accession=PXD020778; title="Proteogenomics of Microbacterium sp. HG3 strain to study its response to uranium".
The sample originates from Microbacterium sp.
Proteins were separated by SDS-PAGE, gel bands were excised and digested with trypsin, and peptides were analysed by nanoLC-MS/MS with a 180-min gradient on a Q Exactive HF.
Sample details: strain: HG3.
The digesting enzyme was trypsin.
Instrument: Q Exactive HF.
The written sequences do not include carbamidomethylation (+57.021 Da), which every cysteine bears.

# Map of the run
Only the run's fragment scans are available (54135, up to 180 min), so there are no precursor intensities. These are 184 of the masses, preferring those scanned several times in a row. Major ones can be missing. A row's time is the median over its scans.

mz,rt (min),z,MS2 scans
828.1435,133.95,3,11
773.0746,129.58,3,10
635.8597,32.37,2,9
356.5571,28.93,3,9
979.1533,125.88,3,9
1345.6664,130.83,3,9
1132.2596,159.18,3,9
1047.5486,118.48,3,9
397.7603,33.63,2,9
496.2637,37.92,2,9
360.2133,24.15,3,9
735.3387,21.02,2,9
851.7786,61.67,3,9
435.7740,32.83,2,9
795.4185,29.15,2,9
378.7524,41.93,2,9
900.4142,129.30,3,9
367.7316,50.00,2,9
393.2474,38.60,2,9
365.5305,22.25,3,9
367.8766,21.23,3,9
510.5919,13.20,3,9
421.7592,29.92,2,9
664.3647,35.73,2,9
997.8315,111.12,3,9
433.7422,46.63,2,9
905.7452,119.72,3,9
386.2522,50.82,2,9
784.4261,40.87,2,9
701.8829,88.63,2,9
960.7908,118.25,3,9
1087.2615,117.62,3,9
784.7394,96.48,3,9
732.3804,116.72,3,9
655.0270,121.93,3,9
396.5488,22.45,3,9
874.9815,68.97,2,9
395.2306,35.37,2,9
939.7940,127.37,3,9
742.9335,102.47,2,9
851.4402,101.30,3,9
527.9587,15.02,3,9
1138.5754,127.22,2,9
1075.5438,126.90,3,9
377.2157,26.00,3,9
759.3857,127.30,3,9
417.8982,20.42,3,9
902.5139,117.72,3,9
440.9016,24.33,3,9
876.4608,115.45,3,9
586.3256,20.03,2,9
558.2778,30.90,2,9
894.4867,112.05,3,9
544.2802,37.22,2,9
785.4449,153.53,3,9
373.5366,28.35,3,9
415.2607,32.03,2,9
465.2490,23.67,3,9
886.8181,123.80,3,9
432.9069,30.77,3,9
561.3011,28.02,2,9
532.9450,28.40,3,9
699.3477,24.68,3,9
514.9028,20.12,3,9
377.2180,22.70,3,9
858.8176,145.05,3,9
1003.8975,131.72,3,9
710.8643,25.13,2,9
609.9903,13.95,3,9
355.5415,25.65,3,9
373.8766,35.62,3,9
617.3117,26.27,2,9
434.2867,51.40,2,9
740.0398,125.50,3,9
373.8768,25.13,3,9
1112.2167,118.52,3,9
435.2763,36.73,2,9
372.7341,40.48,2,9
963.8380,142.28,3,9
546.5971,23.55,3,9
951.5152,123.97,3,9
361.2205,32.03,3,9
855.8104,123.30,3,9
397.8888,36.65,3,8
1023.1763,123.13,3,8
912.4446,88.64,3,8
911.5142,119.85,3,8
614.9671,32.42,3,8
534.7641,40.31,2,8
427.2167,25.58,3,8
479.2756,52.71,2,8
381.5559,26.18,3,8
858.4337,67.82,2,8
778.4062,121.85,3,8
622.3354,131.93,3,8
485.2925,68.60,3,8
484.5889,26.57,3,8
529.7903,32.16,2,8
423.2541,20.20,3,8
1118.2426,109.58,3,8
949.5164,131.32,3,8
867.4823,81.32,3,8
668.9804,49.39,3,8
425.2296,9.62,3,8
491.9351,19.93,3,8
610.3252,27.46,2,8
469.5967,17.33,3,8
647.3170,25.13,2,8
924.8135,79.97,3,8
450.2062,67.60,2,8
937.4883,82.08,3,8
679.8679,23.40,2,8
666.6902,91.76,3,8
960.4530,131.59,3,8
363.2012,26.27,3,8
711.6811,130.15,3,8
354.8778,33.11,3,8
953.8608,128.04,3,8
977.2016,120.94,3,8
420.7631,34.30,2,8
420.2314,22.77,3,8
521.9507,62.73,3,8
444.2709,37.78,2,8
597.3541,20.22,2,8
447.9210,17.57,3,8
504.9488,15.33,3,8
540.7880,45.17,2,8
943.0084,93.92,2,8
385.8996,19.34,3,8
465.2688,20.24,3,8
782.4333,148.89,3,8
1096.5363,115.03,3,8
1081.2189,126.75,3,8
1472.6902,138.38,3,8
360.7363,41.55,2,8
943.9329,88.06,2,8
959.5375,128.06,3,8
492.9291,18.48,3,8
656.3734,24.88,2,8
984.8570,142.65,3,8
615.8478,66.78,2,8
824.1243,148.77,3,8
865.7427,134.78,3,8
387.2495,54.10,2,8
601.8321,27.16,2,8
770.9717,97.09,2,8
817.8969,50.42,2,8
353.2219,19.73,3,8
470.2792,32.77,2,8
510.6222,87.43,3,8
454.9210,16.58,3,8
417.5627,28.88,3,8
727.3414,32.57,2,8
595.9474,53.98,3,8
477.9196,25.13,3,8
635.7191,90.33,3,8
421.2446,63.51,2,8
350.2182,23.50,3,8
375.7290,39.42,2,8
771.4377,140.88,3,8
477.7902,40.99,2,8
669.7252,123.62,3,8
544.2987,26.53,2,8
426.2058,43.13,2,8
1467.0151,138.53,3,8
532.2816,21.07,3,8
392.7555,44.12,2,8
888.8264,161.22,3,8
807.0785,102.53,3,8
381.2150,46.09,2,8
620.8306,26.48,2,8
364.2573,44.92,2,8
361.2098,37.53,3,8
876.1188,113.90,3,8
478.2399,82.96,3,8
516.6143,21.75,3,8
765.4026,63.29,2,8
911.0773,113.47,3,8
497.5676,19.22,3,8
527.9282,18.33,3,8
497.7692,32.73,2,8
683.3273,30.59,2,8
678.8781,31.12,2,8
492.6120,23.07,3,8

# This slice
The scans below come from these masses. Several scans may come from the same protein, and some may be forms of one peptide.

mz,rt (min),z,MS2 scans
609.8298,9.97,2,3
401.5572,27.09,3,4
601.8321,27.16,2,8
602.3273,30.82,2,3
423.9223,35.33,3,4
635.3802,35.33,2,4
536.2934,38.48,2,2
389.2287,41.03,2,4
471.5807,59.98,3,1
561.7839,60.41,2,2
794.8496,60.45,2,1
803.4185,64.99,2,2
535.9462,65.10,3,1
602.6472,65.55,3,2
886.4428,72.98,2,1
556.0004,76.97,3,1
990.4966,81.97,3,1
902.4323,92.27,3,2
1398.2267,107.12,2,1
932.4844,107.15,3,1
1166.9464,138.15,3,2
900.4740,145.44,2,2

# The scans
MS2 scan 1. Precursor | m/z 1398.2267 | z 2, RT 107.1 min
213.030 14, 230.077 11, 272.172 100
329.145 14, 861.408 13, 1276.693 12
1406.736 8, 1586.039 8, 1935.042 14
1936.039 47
Peak labels:
272.172 → y2
1276.693 → y12
1935.042 → y18
230.077 → b2
329.145 → b3
861.408 → b8
First choice: NDVLAANYPFATIEPNVGVVNLPDPR
How sure: 60%

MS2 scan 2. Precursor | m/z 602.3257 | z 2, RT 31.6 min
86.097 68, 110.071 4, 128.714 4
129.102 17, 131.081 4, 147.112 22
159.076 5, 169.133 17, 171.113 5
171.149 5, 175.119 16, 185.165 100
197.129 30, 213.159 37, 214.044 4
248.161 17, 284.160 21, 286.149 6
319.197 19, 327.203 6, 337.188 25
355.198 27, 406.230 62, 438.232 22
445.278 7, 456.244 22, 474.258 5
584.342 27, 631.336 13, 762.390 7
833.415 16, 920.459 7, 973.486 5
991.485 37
Peak labels:
147.112 → y1
445.278 → y4
631.336 → y6
762.390 → y7
833.415 → y8
920.459 → y9
991.485 → y10
213.159 → b2
129.102 → y1-H2O
973.486 → y10-H2O
185.165 → a2
131.081 → int(AS-CO)
159.076 → int(AS)
171.113 → int(VA)
86.097 → L/I immonium
First choice: LVASAMAN(deam)AQVK
How sure: 90%

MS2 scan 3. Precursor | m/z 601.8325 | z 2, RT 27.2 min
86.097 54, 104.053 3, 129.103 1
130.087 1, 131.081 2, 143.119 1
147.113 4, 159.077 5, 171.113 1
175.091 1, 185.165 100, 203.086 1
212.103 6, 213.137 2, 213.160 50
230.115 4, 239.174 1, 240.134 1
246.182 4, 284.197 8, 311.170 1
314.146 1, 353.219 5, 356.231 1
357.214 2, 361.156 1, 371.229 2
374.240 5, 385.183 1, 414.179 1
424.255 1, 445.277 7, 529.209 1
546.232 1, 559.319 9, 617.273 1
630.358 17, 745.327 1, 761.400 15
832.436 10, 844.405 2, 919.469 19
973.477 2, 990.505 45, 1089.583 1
Relative to scan 2, this peptide measures about 0.99 Da lighter. Shared peaks include scan 2's b2, y1 and y4. Moved by the same mass: scan 2's y6 to 630.358, y7 to 761.400, y8 to 832.436, y9 to 919.469, y10 to 990.505.
Peak labels:
147.113 → y1
246.182 → y2
374.240 → y3
445.277 → y4
559.319 → y5
630.358 → y6
761.400 → y7
832.436 → y8
919.469 → y9
990.505 → y10
1089.583 → y11
213.160 → b2
284.197 → b3
371.229 → b4
129.103 → y1-H2O
130.087 → y1-NH3
356.231 → y3-H2O
357.214 → y3-NH3
973.477 → y10-NH3
353.219 → b4-H2O
424.255 → b5-H2O
185.165 → a2
131.081 → int(AS-CO)
143.119 → int(VA-CO)
159.077 → int(AS)
171.113 → int(VA)
175.091 → int(AM-CO)
203.086 → int(AM)
212.103 → int(ASA-H2O)
230.115 → int(ASA)
314.146 → int(NAQ)
361.156 → int(ASAM)
385.183 → int(ANAQ)
86.097 → L/I immonium
104.053 → M immonium
First choice: LVASAMANAQVK
How sure: 99%

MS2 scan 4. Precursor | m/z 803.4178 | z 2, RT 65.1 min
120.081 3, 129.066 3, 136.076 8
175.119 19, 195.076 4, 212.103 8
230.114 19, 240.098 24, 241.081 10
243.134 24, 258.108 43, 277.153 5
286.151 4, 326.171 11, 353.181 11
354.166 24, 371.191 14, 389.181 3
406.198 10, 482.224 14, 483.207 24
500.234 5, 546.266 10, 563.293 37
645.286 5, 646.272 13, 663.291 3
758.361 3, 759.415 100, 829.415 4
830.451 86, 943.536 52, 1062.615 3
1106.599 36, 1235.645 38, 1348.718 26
Peak labels:
175.119 → y1
563.293 → y4
759.415 → y6
830.451 → y7
943.536 → y8
1106.599 → y9
1235.645 → y10
1348.718 → y11
258.108 → b2
371.191 → b3
500.234 → b4
286.151 → y2-NH3
546.266 → y4-NH3
240.098 → b2-H2O
241.081 → b2-NH3
353.181 → b3-H2O
354.166 → b3-NH3
482.224 → b4-H2O
483.207 → b4-NH3
645.286 → b5-H2O
646.272 → b5-NH3
829.415 → b7-H2O
230.114 → a2
243.134 → int(EI)
277.153 → int(YL)
389.181 → int(PYQ)
406.198 → int(IEY)
136.076 → Y immonium
First choice: QEIEYLAPVPYQR
How sure: 99%

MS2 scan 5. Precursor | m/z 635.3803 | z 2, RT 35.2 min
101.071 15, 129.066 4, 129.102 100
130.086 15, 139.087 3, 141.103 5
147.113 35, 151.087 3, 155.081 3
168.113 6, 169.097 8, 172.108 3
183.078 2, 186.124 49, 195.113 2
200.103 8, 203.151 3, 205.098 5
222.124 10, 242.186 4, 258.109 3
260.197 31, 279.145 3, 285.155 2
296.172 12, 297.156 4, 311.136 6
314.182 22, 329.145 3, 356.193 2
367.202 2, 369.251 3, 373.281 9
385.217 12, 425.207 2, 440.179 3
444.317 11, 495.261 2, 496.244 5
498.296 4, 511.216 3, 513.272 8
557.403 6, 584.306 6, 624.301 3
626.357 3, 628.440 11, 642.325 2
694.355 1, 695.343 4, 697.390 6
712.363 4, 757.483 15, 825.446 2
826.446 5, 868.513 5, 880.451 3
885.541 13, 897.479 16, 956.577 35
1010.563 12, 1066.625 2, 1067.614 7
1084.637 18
Peak labels:
147.113 → y1
260.197 → y2
373.281 → y3
444.317 → y4
557.403 → y5
628.440 → y6
757.483 → y7
885.541 → y8
956.577 → y9
1084.637 → y10
186.124 → b2
314.182 → b3
385.217 → b4
642.325 → b6
826.446 → b8
897.479 → b9
1010.563 → b10
129.102 → y1-H2O
130.086 → y1-NH3
242.186 → y2-H2O
868.513 → y8-NH3
1066.625 → y10-H2O
1067.614 → y10-NH3
168.113 → b2-H2O
169.097 → b2-NH3
296.172 → b3-H2O
297.156 → b3-NH3
695.343 → b7-H2O
880.451 → b9-NH3
172.108 → int(QA-CO)
200.103 → int(QA)
258.109 → int(QE)
311.136 → int(AQE-H2O)
329.145 → int(AQE)
369.251 → int(ALAI)
101.071 → Q immonium
First choice: GKQAQEALAILK
How sure: 99%

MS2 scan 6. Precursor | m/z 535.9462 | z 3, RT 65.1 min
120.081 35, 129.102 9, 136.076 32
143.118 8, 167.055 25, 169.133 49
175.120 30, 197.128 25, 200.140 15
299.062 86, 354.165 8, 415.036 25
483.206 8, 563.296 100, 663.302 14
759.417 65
Same neutral mass as scan 4, at another charge and at about the same time. Shared peaks include that scan's y1, y4 and y6.
Peak labels:
175.120 → y1
563.296 → y4
759.417 → y6
663.302 → b5
354.165 → b3-NH3
483.206 → b4-NH3
169.133 → int(PV-CO)
197.128 → int(PV)
136.076 → Y immonium
First choice: QEIEYLAPVPYQR
How sure: 90%

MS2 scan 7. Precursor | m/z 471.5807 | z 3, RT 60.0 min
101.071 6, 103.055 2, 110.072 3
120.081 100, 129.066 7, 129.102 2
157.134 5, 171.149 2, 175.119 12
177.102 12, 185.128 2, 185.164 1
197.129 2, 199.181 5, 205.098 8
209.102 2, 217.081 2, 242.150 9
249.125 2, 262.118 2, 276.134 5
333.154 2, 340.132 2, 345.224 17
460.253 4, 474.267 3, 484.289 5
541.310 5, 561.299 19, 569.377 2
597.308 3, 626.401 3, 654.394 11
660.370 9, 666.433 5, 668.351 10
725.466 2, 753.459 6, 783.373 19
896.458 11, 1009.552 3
Peak labels:
175.119 → y1
345.224 → y3
460.253 → y4
597.308 → y5
668.351 → y6
783.373 → y7
896.458 → y8
1009.552 → y9
129.066 → b2
276.134 → b3
333.154 → b4
101.071 → a2
157.134 → int(AL-CO)
177.102 → int(GF-CO)
185.128 → int(AL)
205.098 → int(GF)
209.102 → int(AH)
242.150 → int(GAL)
262.118 → int(GFG)
110.072 → H immonium
120.081 → F immonium
First choice: AGFGALLDAHDGIR
How sure: 99%

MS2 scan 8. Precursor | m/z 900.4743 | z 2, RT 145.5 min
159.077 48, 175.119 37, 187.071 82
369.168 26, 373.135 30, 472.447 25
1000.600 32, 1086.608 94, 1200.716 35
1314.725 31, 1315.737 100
Peak labels:
175.119 → y1
1086.608 → y9
1314.725 → y11
187.071 → b2
373.135 → b4
159.077 → a2
First choice: DAEGLDLSQLLDLIER
How sure: 90%

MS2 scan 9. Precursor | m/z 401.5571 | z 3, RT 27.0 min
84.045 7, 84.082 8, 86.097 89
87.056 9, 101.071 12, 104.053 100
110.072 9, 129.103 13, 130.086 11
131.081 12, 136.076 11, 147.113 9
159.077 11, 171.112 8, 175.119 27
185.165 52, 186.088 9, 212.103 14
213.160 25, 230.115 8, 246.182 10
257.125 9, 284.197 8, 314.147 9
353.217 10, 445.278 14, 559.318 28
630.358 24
Same neutral mass as scan 3, in a different charge state and at about the same time. Recurring here: that scan's b2, b3, y1, y2, y4, y5 and y6.
Peak labels:
147.113 → y1
246.182 → y2
445.278 → y4
559.318 → y5
630.358 → y6
213.160 → b2
284.197 → b3
129.103 → y1-H2O
130.086 → y1-NH3
353.217 → b4-H2O
185.165 → a2
131.081 → int(AS-CO)
159.077 → int(AS)
171.112 → int(VA)
186.088 → int(AN)
212.103 → int(ASA-H2O)
230.115 → int(ASA)
257.125 → int(ANA)
314.147 → int(NAQ)
84.045 → Q-NH3 immonium
84.082 → K-NH3 immonium
86.097 → L/I immonium
87.056 → N immonium
101.071 → Q immonium
104.053 → M immonium
First choice: LVASAMANAQVK
How sure: 99%

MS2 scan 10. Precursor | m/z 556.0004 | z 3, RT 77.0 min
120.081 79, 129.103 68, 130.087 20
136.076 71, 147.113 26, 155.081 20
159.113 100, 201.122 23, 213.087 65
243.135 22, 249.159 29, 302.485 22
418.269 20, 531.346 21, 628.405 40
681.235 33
Peak labels:
147.113 → y1
159.113 → y3 2+
531.346 → y5
628.405 → y6
129.103 → y1-H2O
130.087 → y1-NH3
201.122 → y2-NH3
155.081 → b2-H2O
First choice: TAVNVAGQALIPTIVAK
How sure: 90%

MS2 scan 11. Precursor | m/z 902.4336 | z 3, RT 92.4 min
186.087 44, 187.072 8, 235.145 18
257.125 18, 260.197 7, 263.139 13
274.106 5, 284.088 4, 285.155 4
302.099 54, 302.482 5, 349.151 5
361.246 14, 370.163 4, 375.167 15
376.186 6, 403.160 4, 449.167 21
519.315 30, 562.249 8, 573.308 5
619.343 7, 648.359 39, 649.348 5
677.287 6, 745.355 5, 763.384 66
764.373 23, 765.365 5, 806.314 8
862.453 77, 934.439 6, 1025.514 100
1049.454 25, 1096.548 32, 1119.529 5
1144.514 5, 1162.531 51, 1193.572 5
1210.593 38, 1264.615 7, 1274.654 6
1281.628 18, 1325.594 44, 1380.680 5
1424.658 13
Peak labels:
260.197 → y2
361.246 → y3
519.315 → y5
648.359 → y6
763.384 → y7
862.453 → y8
1025.514 → y9
1096.548 → y10
1210.593 → y11
1281.628 → y12
1380.680 → y13
302.099 → b3
449.167 → b4
562.249 → b5
677.287 → b6
806.314 → b7
1049.454 → b9
1162.531 → b10
1325.594 → b11
1424.658 → b12
1193.572 → y11-NH3
1264.615 → y12-NH3
284.088 → b3-H2O
1144.514 → b10-H2O
274.106 → a3
186.087 → int(AN)
187.072 → int(GE)
235.145 → int(YV-CO)
257.125 → int(ANA)
263.139 → int(YV)
285.155 → int(VAN)
349.151 → int(NAY)
376.186 → int(FLD)
First choice: DGEFLDEKDLYVANAYVDEGTTLK
How sure: 99%

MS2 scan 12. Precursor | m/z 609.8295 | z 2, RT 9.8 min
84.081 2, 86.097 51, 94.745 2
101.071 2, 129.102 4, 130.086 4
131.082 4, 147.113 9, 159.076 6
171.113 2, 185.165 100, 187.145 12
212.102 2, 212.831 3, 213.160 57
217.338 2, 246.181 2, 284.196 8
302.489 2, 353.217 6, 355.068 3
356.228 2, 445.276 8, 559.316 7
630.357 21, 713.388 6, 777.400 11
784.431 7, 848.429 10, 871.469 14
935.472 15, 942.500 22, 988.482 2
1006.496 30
Compared with scan 3, the neutral mass is about 15.99 Da heavier. The peaks in common include scan 3's b2, b3, y1, y2, y4, y5 and y6. Moved by the same mass: that scan's y7 to 777.400, y8 to 848.429, y9 to 935.472, y10 to 1006.496.
Peak labels:
147.113 → y1
246.181 → y2
445.276 → y4
559.316 → y5
630.357 → y6
777.400 → y7
848.429 → y8
935.472 → y9
1006.496 → y10
213.160 → b2
284.196 → b3
129.102 → y1-H2O
130.086 → y1-NH3
356.228 → y3-H2O
784.431 → y8-CH4SO
871.469 → y9-CH4SO
942.500 → y10-CH4SO
988.482 → y10-H2O
353.217 → b4-H2O
185.165 → a2
131.082 → int(AS-CO)
159.076 → int(AS)
171.113 → int(VA)
84.081 → K-NH3 immonium
86.097 → L/I immonium
101.071 → Q immonium
First choice: LVASAM(ox)ANAQVK
How sure: 99%

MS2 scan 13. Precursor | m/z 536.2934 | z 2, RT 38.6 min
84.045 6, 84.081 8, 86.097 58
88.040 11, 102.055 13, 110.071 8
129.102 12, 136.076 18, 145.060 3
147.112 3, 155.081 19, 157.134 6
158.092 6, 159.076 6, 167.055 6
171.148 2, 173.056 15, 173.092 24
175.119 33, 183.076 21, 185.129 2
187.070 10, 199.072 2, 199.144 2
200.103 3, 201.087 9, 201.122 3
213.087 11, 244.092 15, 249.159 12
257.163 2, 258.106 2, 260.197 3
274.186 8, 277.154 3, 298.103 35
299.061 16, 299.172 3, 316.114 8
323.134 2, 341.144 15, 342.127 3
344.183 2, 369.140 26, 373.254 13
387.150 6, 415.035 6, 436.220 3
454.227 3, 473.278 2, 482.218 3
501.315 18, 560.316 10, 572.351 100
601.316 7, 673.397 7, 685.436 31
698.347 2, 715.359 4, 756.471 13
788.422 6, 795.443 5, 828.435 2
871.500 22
Peak labels:
175.119 → y1
274.186 → y2
373.254 → y3
501.315 → y4
572.351 → y5
685.436 → y6
756.471 → y7
871.500 → y8
201.087 → b2
316.114 → b3
387.150 → b4
158.092 → y1-NH3
257.163 → y2-NH3
183.076 → b2-H2O
298.103 → b3-H2O
369.140 → b4-H2O
482.218 → b5-H2O
102.055 → a1
173.092 → a2
157.134 → int(AI-CO)
159.076 → int(AD-CO)
171.148 → int(VV-CO)
185.129 → int(AI)
187.070 → int(AD)
199.144 → int(VV)
200.103 → int(AQ)
258.106 → int(ADA)
299.172 → int(AQV)
84.045 → E-H2O immonium
86.097 → L/I immonium
88.040 → D immonium
First choice: EADAIAQVVR
How sure: 99%

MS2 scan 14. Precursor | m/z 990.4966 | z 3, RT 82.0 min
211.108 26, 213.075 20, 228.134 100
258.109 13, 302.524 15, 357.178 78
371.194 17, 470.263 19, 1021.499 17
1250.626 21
Peak labels:
1250.626 → y11
1021.499 → y19 2+
228.134 → b2
357.178 → b3
470.263 → b4
211.108 → b2-NH3
258.109 → int(QE)
371.194 → int(QEL)
First choice: VQELMDLVGLNPAHSDRFPQAFSGGQR
How sure: 60%

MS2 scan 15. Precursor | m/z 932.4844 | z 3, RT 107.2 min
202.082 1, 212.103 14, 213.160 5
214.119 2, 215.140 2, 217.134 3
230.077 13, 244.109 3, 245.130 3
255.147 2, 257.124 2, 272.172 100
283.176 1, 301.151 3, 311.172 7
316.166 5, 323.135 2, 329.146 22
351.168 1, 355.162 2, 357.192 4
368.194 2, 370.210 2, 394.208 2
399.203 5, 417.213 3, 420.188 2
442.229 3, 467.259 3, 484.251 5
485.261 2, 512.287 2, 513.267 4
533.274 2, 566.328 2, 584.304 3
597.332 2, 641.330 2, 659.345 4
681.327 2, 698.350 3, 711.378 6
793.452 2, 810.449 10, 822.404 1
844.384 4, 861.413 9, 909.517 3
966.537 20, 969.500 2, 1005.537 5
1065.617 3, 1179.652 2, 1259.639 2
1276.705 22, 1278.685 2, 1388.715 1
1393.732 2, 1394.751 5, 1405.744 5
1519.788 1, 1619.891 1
Peak labels:
272.172 → y2
484.251 → y4
597.332 → y5
711.378 → y6
810.449 → y7
909.517 → y8
966.537 → y9
1065.617 → y10
1179.652 → y11
1276.705 → y12
1405.744 → y13
1619.891 → y15
230.077 → b2
329.146 → b3
442.229 → b4
513.267 → b5
584.304 → b6
698.350 → b7
861.413 → b8
255.147 → y2-NH3
1388.715 → y13-NH3
681.327 → b7-NH3
844.384 → b8-NH3
202.082 → a2
301.151 → a3
212.103 → int(PN)
213.160 → int(VL)
214.119 → int(NV)
215.140 → int(TI)
217.134 → int(PF-CO)
245.130 → int(PF)
257.124 → int(AAN)
311.172 → int(PNV)
316.166 → int(PFA)
368.194 → int(PNVG)
370.210 → int(LAAN)
417.213 → int(PFAT)
420.188 → int(AANY)
467.259 → int(PNVGV)
566.328 → int(PNVGVV)
659.345 → int(PFATIE)
First choice: NDVLAANYPFATIEPNVGVVNLPDPR
How sure: 99%

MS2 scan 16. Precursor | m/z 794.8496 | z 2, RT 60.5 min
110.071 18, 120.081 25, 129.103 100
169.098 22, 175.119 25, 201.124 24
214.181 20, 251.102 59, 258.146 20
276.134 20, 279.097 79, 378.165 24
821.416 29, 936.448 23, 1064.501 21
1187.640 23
Peak labels:
175.119 → y1
821.416 → y7
936.448 → y8
1064.501 → y9
279.097 → b2
378.165 → b3
251.102 → a2
120.081 → F immonium
First choice: DYVM(ox)QDGDVVEFR
How sure: 99%

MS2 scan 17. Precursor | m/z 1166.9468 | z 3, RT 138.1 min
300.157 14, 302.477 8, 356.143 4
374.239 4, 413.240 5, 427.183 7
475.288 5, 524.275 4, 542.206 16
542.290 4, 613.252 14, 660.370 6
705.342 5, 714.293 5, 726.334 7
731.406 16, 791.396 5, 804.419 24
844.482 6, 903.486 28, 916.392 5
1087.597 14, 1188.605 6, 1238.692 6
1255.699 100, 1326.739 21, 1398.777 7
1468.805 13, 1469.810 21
Peak labels:
374.239 → y4
475.288 → y5
660.370 → y7
731.406 → y8
844.482 → y9
1087.597 → y12
1255.699 → y14
1326.739 → y15
1468.805 → y17
300.157 → b3
413.240 → b4
542.290 → b5
705.342 → b6
804.419 → b7
903.486 → b8
1238.692 → y14-NH3
524.275 → b5-H2O
1188.605 → b11-H2O
356.143 → int(PEE)
427.183 → int(PEEA)
613.252 → int(PEEADA)
1469.810 → y17 M+1
First choice: EGLIEYVVTTTPEEADALVAAAPAGSVIANATGLGK
How sure: 90%

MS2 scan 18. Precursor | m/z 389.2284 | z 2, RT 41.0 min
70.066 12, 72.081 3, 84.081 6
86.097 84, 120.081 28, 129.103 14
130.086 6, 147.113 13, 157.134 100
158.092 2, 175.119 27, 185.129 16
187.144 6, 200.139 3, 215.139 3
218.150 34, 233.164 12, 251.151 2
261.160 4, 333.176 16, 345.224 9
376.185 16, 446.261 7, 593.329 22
Peak labels:
147.113 → y1
218.150 → y2
333.176 → y3
446.261 → y4
593.329 → y5
185.129 → b2
129.103 → y1-H2O
130.086 → y1-NH3
200.139 → y2-H2O
157.134 → a2
233.164 → int(IF-CO)
261.160 → int(IF)
376.185 → int(FLD)
84.081 → K-NH3 immonium
86.097 → L/I immonium
120.081 → F immonium
First choice: AIFLDAK
How sure: 99%

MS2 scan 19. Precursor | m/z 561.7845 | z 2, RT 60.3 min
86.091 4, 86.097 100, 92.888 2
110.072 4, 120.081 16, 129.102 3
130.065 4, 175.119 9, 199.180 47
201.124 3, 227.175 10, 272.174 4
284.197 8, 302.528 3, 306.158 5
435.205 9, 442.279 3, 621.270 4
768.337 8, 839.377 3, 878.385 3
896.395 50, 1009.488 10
Peak labels:
175.119 → y1
306.158 → y2
435.205 → y3
621.270 → y5
768.337 → y6
839.377 → y7
896.395 → y8
1009.488 → y9
227.175 → b2
284.197 → b3
878.385 → y8-H2O
199.180 → a2
86.097 → L/I immonium
120.081 → F immonium
First choice: ILGAFADEMR
How sure: 99%

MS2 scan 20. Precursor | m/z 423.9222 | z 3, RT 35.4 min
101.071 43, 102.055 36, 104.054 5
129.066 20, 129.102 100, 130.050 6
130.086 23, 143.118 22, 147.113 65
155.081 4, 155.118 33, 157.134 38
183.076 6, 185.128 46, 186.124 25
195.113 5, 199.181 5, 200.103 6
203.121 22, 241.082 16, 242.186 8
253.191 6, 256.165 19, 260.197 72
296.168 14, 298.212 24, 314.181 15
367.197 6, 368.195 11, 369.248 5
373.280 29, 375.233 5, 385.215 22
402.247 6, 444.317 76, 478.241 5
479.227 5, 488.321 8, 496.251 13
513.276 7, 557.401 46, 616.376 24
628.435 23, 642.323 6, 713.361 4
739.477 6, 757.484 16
Same neutral mass as scan 5, in a different charge state and at about the same time. The peaks in common include that scan's b6, y1, y2, y3, y4, y5, y6 and y7.
Peak labels:
147.113 → y1
260.197 → y2
373.280 → y3
444.317 → y4
557.401 → y5
628.435 → y6
757.484 → y7
186.124 → b2
314.181 → b3
385.215 → b4
513.276 → b5
642.323 → b6
713.361 → b7
129.102 → y1-H2O
130.086 → y1-NH3
242.186 → y2-H2O
739.477 → y7-H2O
296.168 → b3-H2O
368.195 → b4-NH3
496.251 → b5-NH3
157.134 → int(AL-CO)
185.128 → int(AL)
200.103 → int(QA)
256.165 → int(ALA)
298.212 → int(LAI)
369.248 → int(ALAI)
101.071 → Q immonium
102.055 → E immonium
First choice: GKQAQEALAILK
How sure: 99%

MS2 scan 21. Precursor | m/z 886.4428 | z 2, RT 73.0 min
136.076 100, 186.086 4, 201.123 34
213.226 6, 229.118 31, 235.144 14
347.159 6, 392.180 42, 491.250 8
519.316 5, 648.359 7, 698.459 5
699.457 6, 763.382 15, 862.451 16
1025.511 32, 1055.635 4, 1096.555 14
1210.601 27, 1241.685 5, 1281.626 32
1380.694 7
Against scan 11, the neutral mass is about 933.41 Da lighter. Recurring here: that scan's y6, y7, y8, y9, y10, y11, y12 and y13. Shifted by that mass: scan 11's b10 to 229.118 (b2 here), b11 to 392.180 (b3 here), b12 to 491.250 (b4 here).
Peak labels:
519.316 → y5
648.359 → y6
763.382 → y7
862.451 → y8
1025.511 → y9
1096.555 → y10
1210.601 → y11
1281.626 → y12
1380.694 → y13
229.118 → b2
392.180 → b3
491.250 → b4
201.123 → a2
186.086 → int(AN)
136.076 → Y immonium
First choice: DLYVANAYVDEGTTLK
How sure: 99%

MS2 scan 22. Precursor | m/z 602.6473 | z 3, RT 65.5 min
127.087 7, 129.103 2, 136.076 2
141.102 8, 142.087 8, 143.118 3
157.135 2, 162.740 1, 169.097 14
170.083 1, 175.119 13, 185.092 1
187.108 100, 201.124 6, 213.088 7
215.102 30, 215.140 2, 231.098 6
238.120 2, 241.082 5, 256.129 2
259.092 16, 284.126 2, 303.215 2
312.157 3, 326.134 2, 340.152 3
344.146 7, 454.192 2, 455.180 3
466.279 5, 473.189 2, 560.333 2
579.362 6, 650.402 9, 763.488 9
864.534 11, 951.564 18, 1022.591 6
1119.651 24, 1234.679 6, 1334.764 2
Peak labels:
175.119 → y1
303.215 → y2
466.279 → y3
579.362 → y4
650.402 → y5
763.488 → y6
864.534 → y7
951.564 → y8
1022.591 → y9
1119.651 → y10
560.333 → y10 2+
1234.679 → y11
215.102 → b2
344.146 → b3
473.189 → b4
326.134 → b3-H2O
455.180 → b4-H2O
187.108 → a2
141.102 → int(PA-CO)
169.097 → int(PA)
185.092 → int(DP-CO)
213.088 → int(DP)
215.140 → int(TL)
231.098 → int(EE-CO)
238.120 → int(PAS-H2O)
241.082 → int(EE-H2O)
256.129 → int(PAS)
259.092 → int(EE)
284.126 → int(DPA)
312.157 → int(VDP)
136.076 → Y immonium
First choice: DVEEVDPASTLALYKR
How sure: 99%

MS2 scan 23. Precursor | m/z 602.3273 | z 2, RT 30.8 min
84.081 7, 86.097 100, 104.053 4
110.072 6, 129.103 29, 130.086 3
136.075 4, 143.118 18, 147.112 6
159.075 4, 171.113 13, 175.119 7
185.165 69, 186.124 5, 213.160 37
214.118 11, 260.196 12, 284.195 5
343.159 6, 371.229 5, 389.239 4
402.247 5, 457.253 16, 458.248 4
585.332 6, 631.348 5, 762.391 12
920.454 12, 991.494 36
The same precursor as scan 2. Recurring here: scan 2's b2, y1, y6, y7, y9 and y10.
Peak labels:
147.112 → y1
631.348 → y6
762.391 → y7
920.454 → y9
991.494 → y10
213.160 → b2
284.195 → b3
371.229 → b4
129.103 → y1-H2O
130.086 → y1-NH3
185.165 → a2
143.118 → int(VA-CO)
159.075 → int(AS)
171.113 → int(VA)
84.081 → K-NH3 immonium
86.097 → L/I immonium
104.053 → M immonium
First choice: LVASAMAN(deam)AQVK
How sure: 50%
Runners-up: LVASAMANAQ(deam)VK, probability 45%
The site of the modification is ambiguous.

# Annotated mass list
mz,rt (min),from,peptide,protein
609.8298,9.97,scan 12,LVASAM(ox)ANAQVK,rplV
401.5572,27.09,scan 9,LVASAMANAQVK,rplV
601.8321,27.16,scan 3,LVASAMANAQVK,rplV
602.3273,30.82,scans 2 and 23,LVASAMAN(deam)AQVK,rplV
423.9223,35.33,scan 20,GKQAQEALAILK,rplV
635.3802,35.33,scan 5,GKQAQEALAILK,rplV
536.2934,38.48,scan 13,EADAIAQVVR,ychF
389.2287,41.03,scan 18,AIFLDAK,ychF
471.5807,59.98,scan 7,AGFGALLDAHDGIR,-
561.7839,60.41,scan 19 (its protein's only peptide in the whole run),ILGAFADEMR,Sigma-70 family RNA polymerase sigma factor (A0AAD3X1H5) (rests on one peptide)
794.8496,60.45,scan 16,DYVM(ox)QDGDVVEFR,ychF
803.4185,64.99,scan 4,QEIEYLAPVPYQR,Thioesterase family protein (A0AAJ5VEF5)
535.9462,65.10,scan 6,QEIEYLAPVPYQR,Thioesterase family protein (A0AAJ5VEF5)
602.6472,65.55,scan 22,DVEEVDPASTLALYKR,-
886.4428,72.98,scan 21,DLYVANAYVDEGTTLK,rplV
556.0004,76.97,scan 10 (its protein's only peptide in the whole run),TAVNVAGQALIPTIVAK,Dicarboxylate/amino acid:cation symporter (A0ACD4B4E3) (rests on one peptide)
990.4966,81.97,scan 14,VQELMDLVGLNPAHSDRFPQAFSGGQR (uncertain),-
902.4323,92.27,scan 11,DGEFLDEKDLYVANAYVDEGTTLK,rplV
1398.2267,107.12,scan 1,NDVLAANYPFATIEPNVGVVNLPDPR (uncertain),"ychF, if the peptide is right"
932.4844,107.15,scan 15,NDVLAANYPFATIEPNVGVVNLPDPR,ychF
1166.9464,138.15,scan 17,EGLIEYVVTTTPEEADALVAAAPAGSVIANATGLGK,-
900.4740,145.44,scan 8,DAEGLDLSQLLDLIER,-

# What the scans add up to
- Scans 2, 3, 5, 9, 11, 12, 20, 21 and 23: 4 peptides of 50S ribosomal protein L22 (rplV, A0ACD4B4S6, Microbacterium maritypicum). These scans cover residues 27-38, 51-62 and 66-89 of its 132 residues.
- Scans 13, 15, 16 and 18: 4 peptides of Ribosome-binding ATPase YchF (ychF, A0AAD3X3V4, Microbacterium maritypicum). These scans cover residues 25-50, 96-105, 227-233 and 342-354 of its 357 residues. Scan 1 may belong here too.